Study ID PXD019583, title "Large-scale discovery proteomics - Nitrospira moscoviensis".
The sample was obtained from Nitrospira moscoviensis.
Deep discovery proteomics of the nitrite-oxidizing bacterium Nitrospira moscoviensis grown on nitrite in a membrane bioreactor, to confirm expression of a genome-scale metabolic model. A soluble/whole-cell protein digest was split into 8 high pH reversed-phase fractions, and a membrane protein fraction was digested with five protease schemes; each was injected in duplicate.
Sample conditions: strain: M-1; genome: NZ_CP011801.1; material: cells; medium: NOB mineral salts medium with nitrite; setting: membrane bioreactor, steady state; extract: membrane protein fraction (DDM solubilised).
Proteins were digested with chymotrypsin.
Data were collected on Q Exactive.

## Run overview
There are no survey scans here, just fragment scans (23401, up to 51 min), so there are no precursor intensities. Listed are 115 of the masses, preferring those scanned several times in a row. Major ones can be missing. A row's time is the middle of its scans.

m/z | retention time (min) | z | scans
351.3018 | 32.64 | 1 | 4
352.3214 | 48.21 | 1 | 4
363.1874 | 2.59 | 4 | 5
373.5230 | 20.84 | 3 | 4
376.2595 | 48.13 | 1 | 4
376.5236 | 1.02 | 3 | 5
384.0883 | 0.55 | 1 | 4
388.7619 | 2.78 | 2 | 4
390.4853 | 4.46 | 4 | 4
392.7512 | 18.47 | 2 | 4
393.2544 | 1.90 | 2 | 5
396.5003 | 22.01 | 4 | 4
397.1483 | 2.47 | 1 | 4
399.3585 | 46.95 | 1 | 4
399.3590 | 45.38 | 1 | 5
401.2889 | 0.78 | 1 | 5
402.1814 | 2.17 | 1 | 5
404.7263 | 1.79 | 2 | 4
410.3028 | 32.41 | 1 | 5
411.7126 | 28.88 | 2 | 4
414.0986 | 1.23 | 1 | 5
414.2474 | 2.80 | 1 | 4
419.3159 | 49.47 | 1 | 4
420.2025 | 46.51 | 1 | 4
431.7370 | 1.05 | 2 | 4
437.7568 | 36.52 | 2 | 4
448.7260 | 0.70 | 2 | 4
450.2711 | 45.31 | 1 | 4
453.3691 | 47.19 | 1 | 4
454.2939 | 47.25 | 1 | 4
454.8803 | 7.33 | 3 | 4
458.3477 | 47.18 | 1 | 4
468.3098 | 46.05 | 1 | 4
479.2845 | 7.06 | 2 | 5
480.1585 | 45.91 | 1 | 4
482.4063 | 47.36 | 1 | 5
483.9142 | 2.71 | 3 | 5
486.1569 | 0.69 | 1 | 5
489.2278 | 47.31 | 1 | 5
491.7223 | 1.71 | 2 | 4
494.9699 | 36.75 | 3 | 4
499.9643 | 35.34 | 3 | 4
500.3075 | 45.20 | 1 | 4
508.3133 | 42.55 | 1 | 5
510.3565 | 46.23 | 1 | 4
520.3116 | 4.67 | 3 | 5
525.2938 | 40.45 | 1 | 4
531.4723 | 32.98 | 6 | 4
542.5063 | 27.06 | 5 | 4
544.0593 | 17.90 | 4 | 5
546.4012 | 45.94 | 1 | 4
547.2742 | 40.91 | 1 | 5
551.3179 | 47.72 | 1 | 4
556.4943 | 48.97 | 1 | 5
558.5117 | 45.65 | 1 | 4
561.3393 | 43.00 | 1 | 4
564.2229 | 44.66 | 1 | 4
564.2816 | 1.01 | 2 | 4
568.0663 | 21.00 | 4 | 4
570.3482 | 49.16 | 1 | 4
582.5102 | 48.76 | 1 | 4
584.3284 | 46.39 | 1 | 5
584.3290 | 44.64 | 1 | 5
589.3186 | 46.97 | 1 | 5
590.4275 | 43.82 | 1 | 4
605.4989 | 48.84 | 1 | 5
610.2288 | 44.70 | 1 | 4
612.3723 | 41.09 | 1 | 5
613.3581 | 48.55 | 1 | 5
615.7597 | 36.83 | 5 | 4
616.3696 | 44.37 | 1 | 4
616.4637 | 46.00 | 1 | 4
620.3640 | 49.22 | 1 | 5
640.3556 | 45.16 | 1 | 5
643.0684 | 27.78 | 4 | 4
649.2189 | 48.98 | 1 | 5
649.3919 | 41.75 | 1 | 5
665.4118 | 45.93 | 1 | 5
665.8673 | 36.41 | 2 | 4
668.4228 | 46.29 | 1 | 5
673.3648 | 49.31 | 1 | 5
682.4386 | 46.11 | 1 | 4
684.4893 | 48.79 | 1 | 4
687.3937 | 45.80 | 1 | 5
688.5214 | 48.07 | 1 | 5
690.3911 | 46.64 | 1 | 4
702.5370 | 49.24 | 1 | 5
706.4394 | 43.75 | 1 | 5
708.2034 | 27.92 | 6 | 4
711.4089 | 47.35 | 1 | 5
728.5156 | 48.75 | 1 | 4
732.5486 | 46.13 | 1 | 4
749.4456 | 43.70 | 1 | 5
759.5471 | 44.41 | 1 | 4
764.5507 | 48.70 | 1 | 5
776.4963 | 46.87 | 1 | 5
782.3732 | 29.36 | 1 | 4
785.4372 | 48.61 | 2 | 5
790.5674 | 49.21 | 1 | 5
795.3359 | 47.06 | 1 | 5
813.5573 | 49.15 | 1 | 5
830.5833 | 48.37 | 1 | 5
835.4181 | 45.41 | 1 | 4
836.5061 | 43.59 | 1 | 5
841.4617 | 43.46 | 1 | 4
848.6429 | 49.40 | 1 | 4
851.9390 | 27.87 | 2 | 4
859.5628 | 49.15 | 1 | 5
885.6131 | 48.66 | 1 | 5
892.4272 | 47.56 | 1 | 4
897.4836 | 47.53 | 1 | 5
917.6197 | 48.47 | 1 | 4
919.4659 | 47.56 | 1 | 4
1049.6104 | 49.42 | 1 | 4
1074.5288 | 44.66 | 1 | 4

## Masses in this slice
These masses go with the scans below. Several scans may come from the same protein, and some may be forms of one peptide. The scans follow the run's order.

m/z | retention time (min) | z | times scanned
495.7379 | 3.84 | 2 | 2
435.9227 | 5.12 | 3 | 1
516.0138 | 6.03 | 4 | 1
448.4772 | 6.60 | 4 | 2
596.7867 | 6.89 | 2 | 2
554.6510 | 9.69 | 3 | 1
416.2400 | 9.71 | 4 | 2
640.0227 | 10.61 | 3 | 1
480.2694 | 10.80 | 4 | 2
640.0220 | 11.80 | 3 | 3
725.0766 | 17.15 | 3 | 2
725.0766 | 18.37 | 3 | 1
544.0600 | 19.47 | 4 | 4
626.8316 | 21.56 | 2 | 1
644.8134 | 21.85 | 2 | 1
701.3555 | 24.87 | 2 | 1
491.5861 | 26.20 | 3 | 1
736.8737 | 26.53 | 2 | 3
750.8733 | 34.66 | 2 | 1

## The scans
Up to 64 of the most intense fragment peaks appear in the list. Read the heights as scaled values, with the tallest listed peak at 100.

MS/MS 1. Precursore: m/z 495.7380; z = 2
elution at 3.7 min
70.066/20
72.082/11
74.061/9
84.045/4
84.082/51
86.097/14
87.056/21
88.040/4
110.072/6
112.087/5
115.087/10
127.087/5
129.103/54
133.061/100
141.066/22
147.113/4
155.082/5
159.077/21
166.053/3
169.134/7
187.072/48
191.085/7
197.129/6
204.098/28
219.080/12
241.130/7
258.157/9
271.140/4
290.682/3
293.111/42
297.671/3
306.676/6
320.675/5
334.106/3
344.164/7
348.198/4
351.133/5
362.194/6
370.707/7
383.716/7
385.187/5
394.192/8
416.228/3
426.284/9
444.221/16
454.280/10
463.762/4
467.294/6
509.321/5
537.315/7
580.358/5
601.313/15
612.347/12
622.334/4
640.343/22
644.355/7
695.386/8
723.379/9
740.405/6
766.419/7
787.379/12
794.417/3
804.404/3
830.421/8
Fragment ions: 133.061 y1, 204.098 y2, 351.133 y3, 804.404 y7, 187.072 b2, 444.221 b4, 271.140 b5(2+), 640.343 b6, 320.675 b6(2+), 787.379 b7, 394.192 b7(2+), 334.106 y3-NH3, 740.405 y7-CH4SO, 622.334 b6-H2O, 723.379 b7-CH4SO, 385.187 b7-H2O(2+), 794.417 b8-CH4SO, 159.077 a2, 416.228 a4, 612.347 a6, 344.164 internal PVM[+15.9949], 454.280 internal TRPV, 70.066 imm P, 72.082 imm V, 74.061 imm T, 87.056 imm N, 88.040 imm D, 112.087 imm R-NH3
Proposed sequence: ADTRPVM[+15.9949]AN (prob. 0.99)

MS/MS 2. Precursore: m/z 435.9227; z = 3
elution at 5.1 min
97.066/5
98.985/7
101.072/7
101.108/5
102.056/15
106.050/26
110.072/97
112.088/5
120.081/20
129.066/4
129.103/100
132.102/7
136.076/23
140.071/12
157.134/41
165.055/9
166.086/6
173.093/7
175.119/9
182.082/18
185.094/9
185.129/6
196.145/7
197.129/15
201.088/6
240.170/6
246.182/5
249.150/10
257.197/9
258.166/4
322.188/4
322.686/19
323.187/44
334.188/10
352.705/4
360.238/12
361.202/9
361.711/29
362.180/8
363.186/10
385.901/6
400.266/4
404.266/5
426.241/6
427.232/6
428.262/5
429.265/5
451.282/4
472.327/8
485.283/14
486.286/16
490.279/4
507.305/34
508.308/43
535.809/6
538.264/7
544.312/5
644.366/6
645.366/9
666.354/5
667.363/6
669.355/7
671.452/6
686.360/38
Fragment ions: -
Proposed sequence: unidentified

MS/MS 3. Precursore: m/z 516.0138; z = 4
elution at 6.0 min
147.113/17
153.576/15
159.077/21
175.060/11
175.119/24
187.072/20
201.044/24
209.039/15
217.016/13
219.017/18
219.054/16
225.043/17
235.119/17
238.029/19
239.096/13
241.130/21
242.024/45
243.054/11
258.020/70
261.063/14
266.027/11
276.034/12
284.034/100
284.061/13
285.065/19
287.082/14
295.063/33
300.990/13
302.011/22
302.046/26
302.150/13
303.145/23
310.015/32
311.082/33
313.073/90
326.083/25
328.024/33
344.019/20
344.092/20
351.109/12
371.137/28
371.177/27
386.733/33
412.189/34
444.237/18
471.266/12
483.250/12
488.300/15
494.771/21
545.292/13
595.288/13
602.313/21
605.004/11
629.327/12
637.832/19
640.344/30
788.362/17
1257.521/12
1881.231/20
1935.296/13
Fragment ions: 175.119 y1, 488.300 y4, 386.733 y7(2+), 444.237 y8(2+), 494.771 y9(2+), 545.292 y10(2+), 602.313 y11(2+), 637.832 y12(2+), 187.072 b2, 640.344 b6, 471.266 y4-NH3, 629.327 y12-NH3(2+), 159.077 a2
Proposed sequence: ADTRPVM[+15.9949]ANTTDAGRAKNR (prob. 0.99)

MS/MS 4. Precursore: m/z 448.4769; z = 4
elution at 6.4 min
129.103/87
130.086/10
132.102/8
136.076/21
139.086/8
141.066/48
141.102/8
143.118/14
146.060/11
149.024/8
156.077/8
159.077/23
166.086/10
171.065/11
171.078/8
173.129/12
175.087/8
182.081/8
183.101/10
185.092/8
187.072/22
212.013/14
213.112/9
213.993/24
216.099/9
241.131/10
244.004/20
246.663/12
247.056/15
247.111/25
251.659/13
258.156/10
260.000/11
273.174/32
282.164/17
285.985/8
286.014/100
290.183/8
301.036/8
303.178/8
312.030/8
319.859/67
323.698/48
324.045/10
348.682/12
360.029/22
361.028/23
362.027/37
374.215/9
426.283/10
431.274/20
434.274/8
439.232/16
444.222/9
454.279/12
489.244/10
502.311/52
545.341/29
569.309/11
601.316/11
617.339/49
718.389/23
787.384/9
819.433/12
Relative to scan 1, the neutral mass is about 800.42 Da heavier. Recurring here: scan 1's b2, b4 and b7.
Fragment ions: 431.274 y4, 502.311 y5, 251.659 y5(2+), 617.339 y6, 718.389 y7, 819.433 y8, 187.072 b2, 444.222 b4, 787.384 b7, 129.103 y1-H2O, 130.086 y1-NH3, 159.077 a2
Proposed sequence: ADTRPVM[+15.9949]ANTTDAGRAK (prob. 0.99)

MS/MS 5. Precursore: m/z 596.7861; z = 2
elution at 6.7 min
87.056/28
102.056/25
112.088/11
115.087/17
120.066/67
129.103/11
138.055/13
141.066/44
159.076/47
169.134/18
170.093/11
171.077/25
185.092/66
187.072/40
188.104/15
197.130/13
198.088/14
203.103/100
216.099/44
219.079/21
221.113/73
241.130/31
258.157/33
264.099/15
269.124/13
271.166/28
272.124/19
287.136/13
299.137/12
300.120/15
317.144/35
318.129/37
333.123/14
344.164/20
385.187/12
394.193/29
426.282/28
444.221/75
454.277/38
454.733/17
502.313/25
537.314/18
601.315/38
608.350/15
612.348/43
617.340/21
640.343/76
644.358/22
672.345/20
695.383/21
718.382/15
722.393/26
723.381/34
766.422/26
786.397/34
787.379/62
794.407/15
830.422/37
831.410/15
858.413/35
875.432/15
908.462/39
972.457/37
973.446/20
Relative to scan 1, this peptide measures about 202.10 Da heavier. Shared peaks include scan 1's b2, b4, b6, b7 and b7(2+).
Fragment ions: 120.066 y1, 221.113 y2, 187.072 b2, 444.221 b4, 640.343 b6, 787.379 b7, 394.193 b7(2+), 858.413 b8, 972.457 b9, 102.056 y1-H2O, 203.103 y2-H2O, 317.144 y3-H2O, 318.129 y3-NH3, 723.381 b7-CH4SO, 385.187 b7-H2O(2+), 908.462 b9-CH4SO, 159.076 a2, 612.348 a6, 830.422 a8, 269.124 internal ANT-H2O, 287.136 internal ANT, 333.123 internal M[+15.9949]AN, 344.164 internal PVM[+15.9949], 454.277 internal TRPV, 87.056 imm N, 112.088 imm R-NH3
Proposed sequence: ADTRPVM[+15.9949]ANTT (prob. 0.99)

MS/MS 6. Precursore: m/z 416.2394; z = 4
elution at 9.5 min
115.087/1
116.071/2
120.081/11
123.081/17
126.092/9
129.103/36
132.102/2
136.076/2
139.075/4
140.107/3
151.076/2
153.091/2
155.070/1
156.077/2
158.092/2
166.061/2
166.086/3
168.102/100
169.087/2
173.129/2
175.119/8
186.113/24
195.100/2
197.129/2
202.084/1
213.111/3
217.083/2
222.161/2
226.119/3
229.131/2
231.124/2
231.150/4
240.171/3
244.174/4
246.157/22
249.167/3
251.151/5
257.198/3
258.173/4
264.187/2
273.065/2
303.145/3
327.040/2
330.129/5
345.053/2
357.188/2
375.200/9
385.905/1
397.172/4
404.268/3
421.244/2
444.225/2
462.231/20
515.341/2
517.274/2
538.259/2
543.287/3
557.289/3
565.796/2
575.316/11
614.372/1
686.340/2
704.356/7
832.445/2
Fragment ions: 175.119 y1, 246.157 y2, 375.200 y3, 462.231 y4, 575.316 y5, 704.356 y6, 517.274 y9(2+), 565.796 y10(2+), 257.198 b2, 129.103 b2(2+), 158.092 y1-NH3, 229.131 y2-NH3, 357.188 y3-H2O, 444.225 y4-H2O, 240.171 b2-NH3, 258.173 b4-NH3(2+), 404.268 internal KKF, 120.081 imm F
Proposed sequence: KKKFPSNKELSEAR (prob. 0.99)

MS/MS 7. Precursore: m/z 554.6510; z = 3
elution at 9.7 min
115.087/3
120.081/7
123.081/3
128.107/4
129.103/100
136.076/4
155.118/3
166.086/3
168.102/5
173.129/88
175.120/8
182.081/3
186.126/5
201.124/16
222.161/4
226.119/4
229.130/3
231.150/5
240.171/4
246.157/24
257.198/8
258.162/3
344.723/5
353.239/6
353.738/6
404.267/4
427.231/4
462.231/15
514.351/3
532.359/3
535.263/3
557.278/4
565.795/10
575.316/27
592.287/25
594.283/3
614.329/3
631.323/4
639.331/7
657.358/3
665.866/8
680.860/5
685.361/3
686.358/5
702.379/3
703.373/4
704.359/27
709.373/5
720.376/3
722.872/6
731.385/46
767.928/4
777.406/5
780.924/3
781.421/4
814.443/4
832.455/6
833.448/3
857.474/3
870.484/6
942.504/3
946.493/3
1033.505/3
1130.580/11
Same neutral mass as scan 6, in a different charge state and at about the same time. Recurring here: scan 6's b2, b2(2+), y1, y2, y4, y5, y6 and y10(2+).
Fragment ions: 175.120 y1, 246.157 y2, 462.231 y4, 575.316 y5, 704.359 y6, 832.455 y7, 946.493 y8, 1130.580 y10, 565.795 y10(2+), 639.331 y11(2+), 703.373 y12(2+), 257.198 b2, 129.103 b2(2+), 532.359 b4, 229.130 y2-NH3, 814.443 y7-H2O, 557.278 y10-NH3(2+), 240.171 b2-NH3, 514.351 b4-H2O, 173.129 internal LS-CO, 201.124 internal LS, 404.267 internal KKF, 427.231 internal PSNK, 120.081 imm F
Proposed sequence: KKKFPSNKELSEAR (prob. 0.99)

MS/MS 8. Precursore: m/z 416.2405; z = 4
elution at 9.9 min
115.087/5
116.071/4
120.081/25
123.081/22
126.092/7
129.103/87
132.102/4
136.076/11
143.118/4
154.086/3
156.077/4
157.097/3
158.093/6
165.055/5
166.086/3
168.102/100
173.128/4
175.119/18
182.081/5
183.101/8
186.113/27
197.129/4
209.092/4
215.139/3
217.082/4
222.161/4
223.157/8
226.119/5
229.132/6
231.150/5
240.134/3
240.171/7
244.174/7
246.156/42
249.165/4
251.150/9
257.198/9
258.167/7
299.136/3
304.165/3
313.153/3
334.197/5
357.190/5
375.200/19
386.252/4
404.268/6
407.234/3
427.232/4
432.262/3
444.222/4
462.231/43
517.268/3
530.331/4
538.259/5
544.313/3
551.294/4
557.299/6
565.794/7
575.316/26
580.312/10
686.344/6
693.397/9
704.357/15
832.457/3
Same neutral mass as scan 7, at another charge and at about the same time. Shared peaks include scan 7's b2(2+), y1, y2, y4, y5, y6, y7 and y10(2+).
Fragment ions: 175.119 y1, 246.156 y2, 375.200 y3, 462.231 y4, 575.316 y5, 704.357 y6, 832.457 y7, 517.268 y9(2+), 565.794 y10(2+), 257.198 b2, 129.103 b2(2+), 544.313 b9(2+), 158.093 y1-NH3, 229.132 y2-NH3, 357.190 y3-H2O, 444.222 y4-H2O, 686.344 y6-H2O, 240.171 b2-NH3, 407.234 b7-NH3(2+), 217.082 internal SE, 299.136 internal PSN, 404.268 internal KKF, 427.232 internal PSNK, 120.081 imm F
Proposed sequence: KKKFPSNKELSEAR (prob. 0.98)

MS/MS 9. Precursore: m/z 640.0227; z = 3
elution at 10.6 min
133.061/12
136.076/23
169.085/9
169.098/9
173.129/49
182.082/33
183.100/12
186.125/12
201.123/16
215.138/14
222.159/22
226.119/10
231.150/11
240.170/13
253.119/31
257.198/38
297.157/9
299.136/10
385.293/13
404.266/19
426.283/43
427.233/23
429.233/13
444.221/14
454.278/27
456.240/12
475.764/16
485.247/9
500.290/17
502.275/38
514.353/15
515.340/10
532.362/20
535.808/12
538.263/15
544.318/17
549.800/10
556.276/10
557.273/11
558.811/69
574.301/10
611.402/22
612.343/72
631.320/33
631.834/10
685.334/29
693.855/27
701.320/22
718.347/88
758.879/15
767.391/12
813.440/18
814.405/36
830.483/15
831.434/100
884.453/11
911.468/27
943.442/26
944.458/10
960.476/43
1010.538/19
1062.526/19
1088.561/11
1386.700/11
Compared with scan 8, this peptide measures about 256.11 Da heavier. Recurring here: that scan's b2 and b9(2+). Shifted by that mass: scan 8's y2 to 502.275 (y5 here), y3 to 631.320 (y6 here), y4 to 718.347 (y7 here), y5 to 831.434 (y8 here), y6 to 960.476 (y9 here).
Fragment ions: 133.061 y1, 502.275 y5, 631.320 y6, 718.347 y7, 831.434 y8, 960.476 y9, 1386.700 y13, 693.855 y13(2+), 767.391 y14(2+), 257.198 b2, 385.293 b3, 532.362 b4, 830.483 b7, 544.318 b9(2+), 485.247 y5-NH3, 701.320 y7-NH3, 814.405 y8-NH3, 943.442 y9-NH3, 685.334 y13-NH3(2+), 758.879 y14-NH3(2+), 240.170 b2-NH3, 514.353 b4-H2O, 515.340 b4-NH3, 611.402 b5-H2O, 535.808 b9-NH3(2+), 173.129 internal LS-CO, 201.123 internal LS, 299.136 internal PSN, 404.266 internal KKF, 427.233 internal PSNK, 444.221 internal SEAR, 556.276 internal PSNKE
Proposed sequence: KKKFPSNKELSEARAAN (prob. 0.99)

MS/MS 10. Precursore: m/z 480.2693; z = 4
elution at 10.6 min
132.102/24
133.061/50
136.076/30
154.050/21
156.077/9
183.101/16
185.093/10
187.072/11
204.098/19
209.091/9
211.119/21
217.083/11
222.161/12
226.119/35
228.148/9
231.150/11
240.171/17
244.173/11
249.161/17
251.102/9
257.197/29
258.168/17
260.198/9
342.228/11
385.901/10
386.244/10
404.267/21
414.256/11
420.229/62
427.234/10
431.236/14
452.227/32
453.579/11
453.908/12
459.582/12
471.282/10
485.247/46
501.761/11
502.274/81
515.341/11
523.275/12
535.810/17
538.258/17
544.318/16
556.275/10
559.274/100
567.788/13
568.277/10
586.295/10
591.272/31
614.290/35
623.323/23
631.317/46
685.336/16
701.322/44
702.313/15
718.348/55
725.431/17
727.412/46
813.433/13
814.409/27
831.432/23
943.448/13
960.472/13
The same neutral mass as scan 9, in a different charge state and at about the same time. Recurring here: scan 9's b2, b9(2+), y1, y5, y6, y7, y8 and y9.
Fragment ions: 133.061 y1, 204.098 y2, 431.236 y4, 502.274 y5, 631.317 y6, 718.348 y7, 831.432 y8, 960.472 y9, 257.197 b2, 544.318 b9(2+), 187.072 y2-NH3, 485.247 y5-NH3, 614.290 y6-NH3, 701.322 y7-NH3, 814.409 y8-NH3, 943.448 y9-NH3, 685.336 y13-NH3(2+), 240.171 b2-NH3, 258.168 b4-NH3(2+), 471.282 b8-NH3(2+), 185.093 internal PS, 217.083 internal SE, 228.148 internal AR, 404.267 internal KKF, 427.234 internal PSNK, 556.275 internal PSNKE
Proposed sequence: KKKFPSNKELSEARAAN (prob. 0.99)

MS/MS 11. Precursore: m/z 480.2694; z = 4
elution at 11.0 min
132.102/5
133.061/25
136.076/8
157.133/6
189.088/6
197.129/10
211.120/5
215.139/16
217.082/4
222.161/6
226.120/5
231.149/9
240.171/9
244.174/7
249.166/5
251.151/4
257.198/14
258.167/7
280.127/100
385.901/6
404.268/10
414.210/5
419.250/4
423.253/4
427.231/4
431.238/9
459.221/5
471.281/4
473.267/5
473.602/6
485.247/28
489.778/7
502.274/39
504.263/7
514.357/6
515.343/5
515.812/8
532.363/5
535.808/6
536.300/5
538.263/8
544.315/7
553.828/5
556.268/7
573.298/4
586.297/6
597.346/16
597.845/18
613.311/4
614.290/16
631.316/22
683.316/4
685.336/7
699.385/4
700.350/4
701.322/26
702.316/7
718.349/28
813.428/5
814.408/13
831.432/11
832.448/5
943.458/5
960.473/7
The same precursor as scan 10 and at about the same time. Shared peaks include scan 10's b9(2+), y1, y4, y5, y6, y7, y8 and y9.
Fragment ions: 133.061 y1, 431.238 y4, 502.274 y5, 631.316 y6, 718.349 y7, 831.432 y8, 960.473 y9, 257.198 b2, 532.363 b4, 544.315 b9(2+), 414.210 y4-NH3, 485.247 y5-NH3, 613.311 y6-H2O, 614.290 y6-NH3, 701.322 y7-NH3, 813.428 y8-H2O, 814.408 y8-NH3, 943.458 y9-NH3, 685.336 y13-NH3(2+), 240.171 b2-NH3, 514.357 b4-H2O, 258.167 b4-NH3(2+), 471.281 b8-NH3(2+), 535.808 b9-NH3(2+), 189.088 internal SE-CO, 217.082 internal SE, 404.268 internal KKF, 427.231 internal PSNK, 459.221 internal SNKE
Proposed sequence: KKKFPSNKELSEARAAN (prob. 0.99)

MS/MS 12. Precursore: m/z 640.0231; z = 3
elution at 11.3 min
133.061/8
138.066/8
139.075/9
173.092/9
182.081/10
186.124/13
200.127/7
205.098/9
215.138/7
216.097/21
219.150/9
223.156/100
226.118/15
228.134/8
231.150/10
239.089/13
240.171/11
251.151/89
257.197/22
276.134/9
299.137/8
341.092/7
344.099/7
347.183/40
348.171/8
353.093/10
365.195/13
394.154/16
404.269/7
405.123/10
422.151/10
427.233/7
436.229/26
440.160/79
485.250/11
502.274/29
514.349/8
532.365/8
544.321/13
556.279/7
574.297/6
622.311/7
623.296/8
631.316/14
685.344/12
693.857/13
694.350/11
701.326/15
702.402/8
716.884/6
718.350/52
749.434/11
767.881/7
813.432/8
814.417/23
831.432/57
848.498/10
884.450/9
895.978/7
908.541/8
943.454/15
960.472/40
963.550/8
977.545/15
Same neutral mass as scan 10, in a different charge state. The peaks in common include scan 10's b2, b9(2+), y1, y5, y6, y7, y8 and y9.
Fragment ions: 133.061 y1, 502.274 y5, 631.316 y6, 718.350 y7, 831.432 y8, 960.472 y9, 693.857 y13(2+), 257.197 b2, 532.365 b4, 544.321 b9(2+), 485.250 y5-NH3, 701.326 y7-NH3, 943.454 y9-NH3, 685.344 y13-NH3(2+), 240.171 b2-NH3, 514.349 b4-H2O, 299.137 internal PSN, 404.269 internal KKF, 427.233 internal PSNK
Proposed sequence: KKKFPSNKELSEARAAN (prob. 0.99)

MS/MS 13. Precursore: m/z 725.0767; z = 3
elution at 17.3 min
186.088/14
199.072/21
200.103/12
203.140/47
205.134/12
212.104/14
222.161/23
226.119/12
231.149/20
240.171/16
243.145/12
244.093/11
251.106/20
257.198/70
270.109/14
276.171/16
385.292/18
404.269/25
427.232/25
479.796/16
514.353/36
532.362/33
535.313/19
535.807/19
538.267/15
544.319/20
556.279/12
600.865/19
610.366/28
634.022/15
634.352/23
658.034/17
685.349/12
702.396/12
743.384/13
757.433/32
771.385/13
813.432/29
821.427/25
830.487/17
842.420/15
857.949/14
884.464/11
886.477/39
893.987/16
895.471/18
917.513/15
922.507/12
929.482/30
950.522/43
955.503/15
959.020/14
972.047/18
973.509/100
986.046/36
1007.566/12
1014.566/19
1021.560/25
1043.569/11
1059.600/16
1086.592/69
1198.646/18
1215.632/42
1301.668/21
Compared with scan 11, this peptide measures about 255.16 Da heavier. The peaks in common include that scan's b2, b4 and b9(2+). Moved by the same mass: scan 11's y5 to 757.433 (y8 here), y6 to 886.477 (y9 here), y7 to 973.509 (y10 here), y8 to 1086.592 (y11 here), y9 to 1215.632 (y12 here).
Fragment ions: 203.140 y2, 757.433 y8, 886.477 y9, 973.509 y10, 1086.592 y11, 1215.632 y12, 821.427 y16(2+), 959.020 y18(2+), 257.198 b2, 385.292 b3, 532.362 b4, 830.487 b7, 479.796 b8(2+), 544.319 b9(2+), 600.865 b10(2+), 950.522 b17(2+), 986.046 b18(2+), 1021.560 b19(2+), 955.503 y10-H2O, 240.171 b2-NH3, 514.353 b4-H2O, 535.313 b9-H2O(2+), 535.807 b9-NH3(2+), 186.088 internal AN, 243.145 internal NK, 276.171 internal KF, 404.269 internal KKF, 427.232 internal PSNK
Proposed sequence: KKKFPSNKELSEARAANAAL (prob. 0.99)

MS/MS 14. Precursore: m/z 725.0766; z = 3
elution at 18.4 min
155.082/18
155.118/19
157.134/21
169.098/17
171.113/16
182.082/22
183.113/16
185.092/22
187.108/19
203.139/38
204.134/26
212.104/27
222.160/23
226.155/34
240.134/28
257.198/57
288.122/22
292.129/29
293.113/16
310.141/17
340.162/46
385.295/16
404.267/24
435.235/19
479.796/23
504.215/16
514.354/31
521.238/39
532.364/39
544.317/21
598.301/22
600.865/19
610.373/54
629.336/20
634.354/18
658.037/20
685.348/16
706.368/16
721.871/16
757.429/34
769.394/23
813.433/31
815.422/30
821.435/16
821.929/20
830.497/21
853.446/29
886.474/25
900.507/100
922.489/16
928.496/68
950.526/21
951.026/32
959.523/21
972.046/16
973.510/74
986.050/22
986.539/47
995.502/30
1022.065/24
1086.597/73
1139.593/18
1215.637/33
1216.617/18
Same precursor as scan 13. Shared peaks include scan 13's b18(2+), y2, y8, y9, y10, y11, y12 and y16(2+).
Fragment ions: 203.139 y2, 757.429 y8, 886.474 y9, 973.510 y10, 1086.597 y11, 1215.637 y12, 821.435 y16(2+), 257.198 b2, 385.295 b3, 532.364 b4, 830.497 b7, 479.796 b8(2+), 544.317 b9(2+), 600.865 b10(2+), 950.526 b17(2+), 986.050 b18(2+), 435.235 y9-NH3(2+), 514.354 b4-H2O, 288.122 internal SEA, 404.267 internal KKF, 951.026 b17(2+) 13C
Proposed sequence: KKKFPSNKELSEARAANAAL (prob. 0.99)

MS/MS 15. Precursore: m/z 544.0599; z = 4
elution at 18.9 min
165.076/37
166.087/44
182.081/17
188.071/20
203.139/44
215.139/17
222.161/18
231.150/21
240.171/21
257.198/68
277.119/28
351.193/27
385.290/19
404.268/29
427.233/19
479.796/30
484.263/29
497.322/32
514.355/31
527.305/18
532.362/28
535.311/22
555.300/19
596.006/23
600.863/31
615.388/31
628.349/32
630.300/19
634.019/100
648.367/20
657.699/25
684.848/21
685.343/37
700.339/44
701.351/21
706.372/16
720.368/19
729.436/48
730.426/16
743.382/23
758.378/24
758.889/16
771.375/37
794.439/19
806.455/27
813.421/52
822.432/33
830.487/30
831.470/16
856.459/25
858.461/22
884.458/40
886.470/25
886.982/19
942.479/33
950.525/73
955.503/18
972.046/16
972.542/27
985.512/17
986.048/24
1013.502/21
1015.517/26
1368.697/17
Same neutral mass as scan 13, in a different charge state, but 2 min later. The peaks in common include that scan's b4, b7, b8(2+), b10(2+), b17(2+), b18(2+), y2 and y9.
Fragment ions: 203.139 y2, 886.470 y9, 257.198 b2, 385.290 b3, 532.362 b4, 830.487 b7, 479.796 b8(2+), 600.863 b10(2+), 596.006 b16(3+), 950.525 b17(2+), 634.019 b17(3+), 986.048 b18(2+), 657.699 b18(3+), 955.503 y10-H2O, 240.171 b2-NH3, 514.355 b4-H2O, 535.311 b9-H2O(2+), 404.268 internal KKF, 427.233 internal PSNK
Proposed sequence: KKKFPSNKELSEARAANAAL (prob. 0.99)

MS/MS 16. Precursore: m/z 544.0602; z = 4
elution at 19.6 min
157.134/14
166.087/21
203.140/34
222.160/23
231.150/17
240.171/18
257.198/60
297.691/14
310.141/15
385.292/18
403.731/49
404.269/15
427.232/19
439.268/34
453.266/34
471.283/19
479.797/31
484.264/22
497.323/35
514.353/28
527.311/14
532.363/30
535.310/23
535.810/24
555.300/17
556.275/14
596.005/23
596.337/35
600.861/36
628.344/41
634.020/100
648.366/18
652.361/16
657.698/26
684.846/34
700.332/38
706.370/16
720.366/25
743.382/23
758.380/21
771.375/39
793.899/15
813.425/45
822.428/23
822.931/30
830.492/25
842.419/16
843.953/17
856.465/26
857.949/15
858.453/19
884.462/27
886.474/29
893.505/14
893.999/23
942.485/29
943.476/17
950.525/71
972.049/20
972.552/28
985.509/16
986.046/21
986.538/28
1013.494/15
The same precursor as scan 15. Shared peaks include that scan's b10(2+), b16(3+), b17(2+), b17(3+), b18(2+), b18(3+), y2 and y9.
Fragment ions: 203.140 y2, 886.474 y9, 257.198 b2, 385.292 b3, 532.363 b4, 830.492 b7, 479.797 b8(2+), 600.861 b10(2+), 893.505 b16(2+), 596.005 b16(3+), 950.525 b17(2+), 634.020 b17(3+), 986.046 b18(2+), 657.698 b18(3+), 240.171 b2-NH3, 514.353 b4-H2O, 471.283 b8-NH3(2+), 535.310 b9-H2O(2+), 535.810 b9-NH3(2+), 404.269 internal KKF, 427.232 internal PSNK, 556.275 internal PSNKE, 596.337 b16(3+) 13C, 893.999 b16(2+) 13C
Proposed sequence: KKKFPSNKELSEARAANAAL (prob. 0.99)

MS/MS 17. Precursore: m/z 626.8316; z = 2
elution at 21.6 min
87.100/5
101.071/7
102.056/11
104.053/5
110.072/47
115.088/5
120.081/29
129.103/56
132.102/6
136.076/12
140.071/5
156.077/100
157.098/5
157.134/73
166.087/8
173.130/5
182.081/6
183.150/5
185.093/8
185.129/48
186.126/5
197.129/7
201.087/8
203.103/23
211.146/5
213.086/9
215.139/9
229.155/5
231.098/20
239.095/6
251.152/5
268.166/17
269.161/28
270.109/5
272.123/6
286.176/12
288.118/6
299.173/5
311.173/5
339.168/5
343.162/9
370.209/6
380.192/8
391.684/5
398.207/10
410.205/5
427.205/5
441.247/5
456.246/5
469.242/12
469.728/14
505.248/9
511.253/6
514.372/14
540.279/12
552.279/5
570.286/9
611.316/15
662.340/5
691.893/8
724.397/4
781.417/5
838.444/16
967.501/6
Fragment ions: 156.077 y1, 269.161 y2, 398.207 y3, 469.242 y4, 540.279 y5, 611.316 y6, 724.397 y7, 781.417 y8, 838.444 y9, 185.129 b2, 286.176 b3, 251.152 y2-H2O, 380.192 y3-H2O, 268.166 b3-H2O, 511.253 b6-H2O, 157.134 a2, 197.129 internal LT-H2O, 201.087 internal AE, 203.103 internal TE-CO, 213.086 internal TE-H2O, 215.139 internal LT, 231.098 internal TE, 270.109 internal TEG-H2O, 272.123 internal AAE, 288.118 internal TEG, 299.173 internal GGLA, 343.162 internal AAAE, 102.056 imm E, 110.072 imm H
Proposed sequence: ALTEGGLAAAEIH (prob. 0.99)

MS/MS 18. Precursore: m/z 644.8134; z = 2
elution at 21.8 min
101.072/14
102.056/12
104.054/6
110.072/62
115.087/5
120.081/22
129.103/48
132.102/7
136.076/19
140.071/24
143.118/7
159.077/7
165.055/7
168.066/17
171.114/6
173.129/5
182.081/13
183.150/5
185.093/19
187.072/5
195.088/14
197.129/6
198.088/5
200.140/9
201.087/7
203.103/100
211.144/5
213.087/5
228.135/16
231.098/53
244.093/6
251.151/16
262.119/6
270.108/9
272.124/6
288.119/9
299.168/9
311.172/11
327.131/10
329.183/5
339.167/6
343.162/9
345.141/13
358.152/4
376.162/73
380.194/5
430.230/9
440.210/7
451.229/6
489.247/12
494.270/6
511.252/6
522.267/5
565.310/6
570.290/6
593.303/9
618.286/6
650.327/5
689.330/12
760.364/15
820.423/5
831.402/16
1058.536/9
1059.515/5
Fragment ions: 182.081 y1, 376.162 y3, 489.247 y4, 618.286 y5, 689.330 y6, 760.364 y7, 831.402 y8, 1058.536 y11, 231.098 b2, 288.119 b3, 345.141 b4, 358.152 y3-H2O, 213.087 b2-H2O, 270.108 b3-H2O, 327.131 b4-H2O, 511.252 b6-H2O, 203.103 a2, 143.118 internal GL-CO, 159.077 internal EG-CO, 171.114 internal GL, 187.072 internal EG, 195.088 internal HG, 201.087 internal AE, 228.135 internal GGL, 244.093 internal EGG, 251.151 internal IH, 272.124 internal AAE, 343.162 internal AAAE, 380.194 internal EIH, 451.229 internal AEIH, 102.056 imm E, 110.072 imm H, 136.076 imm Y
Proposed sequence: TEGGLAAAEIHGY (prob. 0.99)

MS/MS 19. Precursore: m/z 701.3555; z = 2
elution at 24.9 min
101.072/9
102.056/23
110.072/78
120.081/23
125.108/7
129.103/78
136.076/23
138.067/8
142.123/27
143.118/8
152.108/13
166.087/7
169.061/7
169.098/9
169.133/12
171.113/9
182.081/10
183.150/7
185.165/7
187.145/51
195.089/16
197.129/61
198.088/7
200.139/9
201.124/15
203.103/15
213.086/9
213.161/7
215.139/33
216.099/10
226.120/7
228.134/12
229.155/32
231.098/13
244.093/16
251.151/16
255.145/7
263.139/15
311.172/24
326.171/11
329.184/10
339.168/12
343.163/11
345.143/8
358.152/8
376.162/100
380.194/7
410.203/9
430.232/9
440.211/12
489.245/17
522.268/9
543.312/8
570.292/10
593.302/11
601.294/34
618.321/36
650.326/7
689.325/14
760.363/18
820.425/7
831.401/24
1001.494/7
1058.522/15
Relative to scan 18, this peptide measures about 113.08 Da heavier. Shared peaks include scan 18's y1, y3, y4, y6, y7, y8 and y11.
Fragment ions: 182.081 y1, 376.162 y3, 489.245 y4, 689.325 y6, 760.363 y7, 831.401 y8, 1001.494 y10, 1058.522 y11, 215.139 b2, 358.152 y3-H2O, 197.129 b2-H2O, 326.171 b3-H2O, 440.211 b5-H2O, 187.145 a2, 143.118 internal GL-CO, 171.113 internal GL, 195.089 internal HG, 203.103 internal TE-CO, 213.086 internal TE-H2O, 228.134 internal GGL, 231.098 internal TE, 244.093 internal EGG, 251.151 internal IH, 343.163 internal AAAE, 345.143 internal TEGG, 380.194 internal EIH, 102.056 imm E, 110.072 imm H, 136.076 imm Y
Proposed sequence: LTEGGLAAAEIHGY (prob. 0.99)

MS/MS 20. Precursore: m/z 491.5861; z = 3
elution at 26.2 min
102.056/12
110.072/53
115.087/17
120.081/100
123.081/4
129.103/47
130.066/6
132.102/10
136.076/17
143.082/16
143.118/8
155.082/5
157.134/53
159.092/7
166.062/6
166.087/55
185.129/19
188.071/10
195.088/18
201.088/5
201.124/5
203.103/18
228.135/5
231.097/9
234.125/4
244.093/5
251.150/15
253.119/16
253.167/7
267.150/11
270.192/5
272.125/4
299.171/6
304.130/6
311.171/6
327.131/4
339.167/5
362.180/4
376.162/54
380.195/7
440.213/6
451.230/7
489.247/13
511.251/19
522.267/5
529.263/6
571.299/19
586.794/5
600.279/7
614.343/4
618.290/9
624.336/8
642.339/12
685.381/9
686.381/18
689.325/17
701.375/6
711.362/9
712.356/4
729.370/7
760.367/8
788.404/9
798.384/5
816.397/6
Compared with scan 19, this peptide measures about 71.04 Da heavier. Shared peaks include scan 19's y3, y4, y6 and y7.
Fragment ions: 376.162 y3, 489.247 y4, 618.290 y5, 689.325 y6, 760.367 y7, 185.129 b2, 529.263 b6, 600.279 y5-H2O, 511.251 b6-H2O, 624.336 b7-H2O, 157.134 a2, 228.135 internal GGL, 244.093 internal EGG, 272.125 internal AAE, 299.171 internal GGLA, 362.180 internal EIH-H2O, 380.195 internal EIH, 451.230 internal AEIH, 102.056 imm E, 110.072 imm H, 136.076 imm Y
Proposed sequence: ALTEGGLAAAEIHGY (prob. 0.99)

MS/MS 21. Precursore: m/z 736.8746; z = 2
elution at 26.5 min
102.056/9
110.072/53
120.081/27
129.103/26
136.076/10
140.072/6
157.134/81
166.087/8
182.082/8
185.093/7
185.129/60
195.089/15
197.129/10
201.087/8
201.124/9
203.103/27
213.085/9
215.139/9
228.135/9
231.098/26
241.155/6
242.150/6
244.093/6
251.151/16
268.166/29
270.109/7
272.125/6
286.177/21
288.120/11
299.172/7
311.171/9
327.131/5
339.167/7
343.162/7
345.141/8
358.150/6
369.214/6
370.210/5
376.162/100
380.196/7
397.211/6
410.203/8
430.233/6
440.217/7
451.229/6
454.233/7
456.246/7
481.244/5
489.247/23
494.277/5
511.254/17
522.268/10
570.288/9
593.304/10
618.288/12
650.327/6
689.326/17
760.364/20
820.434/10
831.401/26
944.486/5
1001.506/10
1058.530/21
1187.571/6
The same neutral mass as scan 20, at another charge and at about the same time. The peaks in common include scan 20's b2, y3, y4, y5, y6 and y7.
Fragment ions: 182.082 y1, 376.162 y3, 489.247 y4, 618.288 y5, 689.326 y6, 760.364 y7, 831.401 y8, 944.486 y9, 1001.506 y10, 1058.530 y11, 1187.571 y12, 185.129 b2, 286.177 b3, 358.150 y3-H2O, 268.166 b3-H2O, 397.211 b4-H2O, 454.233 b5-H2O, 511.254 b6-H2O, 157.134 a2, 195.089 internal HG, 197.129 internal LT-H2O, 201.087 internal AE, 203.103 internal TE-CO, 215.139 internal LT, 228.135 internal GGL, 231.098 internal TE, 242.150 internal GLA, 244.093 internal EGG, 251.151 internal IH, 270.109 internal TEG-H2O, 272.125 internal AAE, 288.120 internal TEG, 299.172 internal GGLA, 343.162 internal AAAE, 345.141 internal TEGG, 380.196 internal EIH, 451.229 internal AEIH, 102.056 imm E, 110.072 imm H, 136.076 imm Y
Proposed sequence: ALTEGGLAAAEIHGY (prob. 0.99)

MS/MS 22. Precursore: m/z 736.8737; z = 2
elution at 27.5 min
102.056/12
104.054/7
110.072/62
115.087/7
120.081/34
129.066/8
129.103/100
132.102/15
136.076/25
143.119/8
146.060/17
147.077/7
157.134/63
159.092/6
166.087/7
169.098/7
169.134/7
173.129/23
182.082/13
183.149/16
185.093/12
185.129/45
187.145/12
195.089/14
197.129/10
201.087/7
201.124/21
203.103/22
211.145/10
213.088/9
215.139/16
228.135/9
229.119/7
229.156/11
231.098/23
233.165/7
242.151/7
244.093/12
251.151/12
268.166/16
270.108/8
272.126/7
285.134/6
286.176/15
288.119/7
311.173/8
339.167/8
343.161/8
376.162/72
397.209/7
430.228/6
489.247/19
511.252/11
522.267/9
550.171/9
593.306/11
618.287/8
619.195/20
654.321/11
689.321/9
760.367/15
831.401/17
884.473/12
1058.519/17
Same precursor as scan 21. Shared peaks include that scan's y1, y3, y4, y5, y6, y7, y8 and y11.
Fragment ions: 182.082 y1, 376.162 y3, 489.247 y4, 618.287 y5, 689.321 y6, 760.367 y7, 831.401 y8, 1058.519 y11, 185.129 b2, 286.176 b3, 268.166 b3-H2O, 397.209 b4-H2O, 511.252 b6-H2O, 157.134 a2, 228.135 internal GGL, 242.151 internal GLA, 244.093 internal EGG, 270.108 internal TEG-H2O, 272.126 internal AAE, 288.119 internal TEG, 343.161 internal AAAE, 102.056 imm E, 110.072 imm H, 136.076 imm Y
Proposed sequence: ALTEGGLAAAEIHGY (prob. 0.99)

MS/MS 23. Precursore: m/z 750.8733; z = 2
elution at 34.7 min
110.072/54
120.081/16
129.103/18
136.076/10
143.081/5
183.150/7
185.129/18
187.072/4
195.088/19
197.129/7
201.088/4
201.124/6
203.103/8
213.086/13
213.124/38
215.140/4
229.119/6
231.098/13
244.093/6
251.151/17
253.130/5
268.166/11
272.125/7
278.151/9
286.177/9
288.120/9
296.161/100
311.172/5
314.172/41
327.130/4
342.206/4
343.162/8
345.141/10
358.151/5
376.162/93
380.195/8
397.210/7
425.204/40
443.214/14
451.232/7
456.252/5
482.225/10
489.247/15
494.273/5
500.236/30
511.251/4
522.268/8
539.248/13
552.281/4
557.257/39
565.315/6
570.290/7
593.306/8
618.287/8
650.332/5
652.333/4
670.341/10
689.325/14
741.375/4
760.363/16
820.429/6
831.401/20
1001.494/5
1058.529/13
Relative to scan 20, this peptide measures about 28.00 Da heavier. Shared peaks include scan 20's y3, y4, y5, y6 and y7. Shifted by that mass: that scan's b2 to 213.124, b6 to 557.257.
Fragment ions: 376.162 y3, 489.247 y4, 618.287 y5, 689.325 y6, 760.363 y7, 831.401 y8, 1058.529 y11, 213.124 b2, 314.172 b3, 443.214 b4, 500.236 b5, 557.257 b6, 670.341 b7, 741.375 b8, 358.151 y3-H2O, 296.161 b3-H2O, 425.204 b4-H2O, 482.225 b5-H2O, 539.248 b6-H2O, 652.333 b7-H2O, 185.129 a2, 286.177 a3, 143.081 internal AA, 187.072 internal EG, 195.088 internal HG, 197.129 internal LT-H2O, 201.088 internal AE, 203.103 internal TE-CO, 213.086 internal TE-H2O, 215.140 internal LT, 231.098 internal TE, 244.093 internal EGG, 251.151 internal IH, 272.125 internal AAE, 288.120 internal TEG, 343.162 internal AAAE, 345.141 internal TEGG, 380.195 internal EIH, 451.232 internal AEIH, 110.072 imm H, 136.076 imm Y
Proposed sequence: [+27.9949]-ALTEGGLAAAEIHGY (prob. 0.90)

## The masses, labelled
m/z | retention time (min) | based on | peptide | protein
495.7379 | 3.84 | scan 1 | ADTRPVM[+15.9949]AN | Putative Outer membrane protein, OmpA/MotB family (A0A0K2G6R5)
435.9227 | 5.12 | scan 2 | unlabelled | -
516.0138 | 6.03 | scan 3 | ADTRPVM[+15.9949]ANTTDAGRAKNR | Putative Outer membrane protein, OmpA/MotB family (A0A0K2G6R5)
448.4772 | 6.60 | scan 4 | ADTRPVM[+15.9949]ANTTDAGRAK | Putative Outer membrane protein, OmpA/MotB family (A0A0K2G6R5)
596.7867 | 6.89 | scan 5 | ADTRPVM[+15.9949]ANTT | Putative Outer membrane protein, OmpA/MotB family (A0A0K2G6R5)
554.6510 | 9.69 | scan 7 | KKKFPSNKELSEAR | Putative Outer membrane protein, OmpA/MotB family (A0A0K2G6R5)
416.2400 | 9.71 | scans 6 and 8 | KKKFPSNKELSEAR | Putative Outer membrane protein, OmpA/MotB family (A0A0K2G6R5)
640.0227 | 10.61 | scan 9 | KKKFPSNKELSEARAAN | Putative Outer membrane protein, OmpA/MotB family (A0A0K2G6R5)
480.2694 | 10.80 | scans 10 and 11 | KKKFPSNKELSEARAAN | Putative Outer membrane protein, OmpA/MotB family (A0A0K2G6R5)
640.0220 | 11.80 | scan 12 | KKKFPSNKELSEARAAN | Putative Outer membrane protein, OmpA/MotB family (A0A0K2G6R5)
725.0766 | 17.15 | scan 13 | KKKFPSNKELSEARAANAAL | Putative Outer membrane protein, OmpA/MotB family (A0A0K2G6R5)
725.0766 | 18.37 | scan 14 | KKKFPSNKELSEARAANAAL | Putative Outer membrane protein, OmpA/MotB family (A0A0K2G6R5)
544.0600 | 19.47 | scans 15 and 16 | KKKFPSNKELSEARAANAAL | Putative Outer membrane protein, OmpA/MotB family (A0A0K2G6R5)
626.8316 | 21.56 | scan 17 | ALTEGGLAAAEIH | Putative Outer membrane protein, OmpA/MotB family (A0A0K2G6R5)
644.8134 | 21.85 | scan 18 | TEGGLAAAEIHGY | Putative Outer membrane protein, OmpA/MotB family (A0A0K2G6R5)
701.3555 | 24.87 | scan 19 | LTEGGLAAAEIHGY | Putative Outer membrane protein, OmpA/MotB family (A0A0K2G6R5)
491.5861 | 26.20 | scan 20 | ALTEGGLAAAEIHGY | Putative Outer membrane protein, OmpA/MotB family (A0A0K2G6R5)
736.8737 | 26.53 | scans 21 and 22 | ALTEGGLAAAEIHGY | Putative Outer membrane protein, OmpA/MotB family (A0A0K2G6R5)
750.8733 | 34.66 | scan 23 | [+27.9949]-ALTEGGLAAAEIHGY | Putative Outer membrane protein, OmpA/MotB family (A0A0K2G6R5)

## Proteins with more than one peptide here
- Scans 1, 3, 4, 5, 6, 7, 8, 9, 10, 11, 12, 13, 14, 15, 16, 17, 18, 19, 20, 21, 22 and 23: 11 peptides of Putative Outer membrane protein, OmpA/MotB family (NITMOv2_0198, A0A0K2G6R5). These scans cover residues 354-407 of its 415 residues.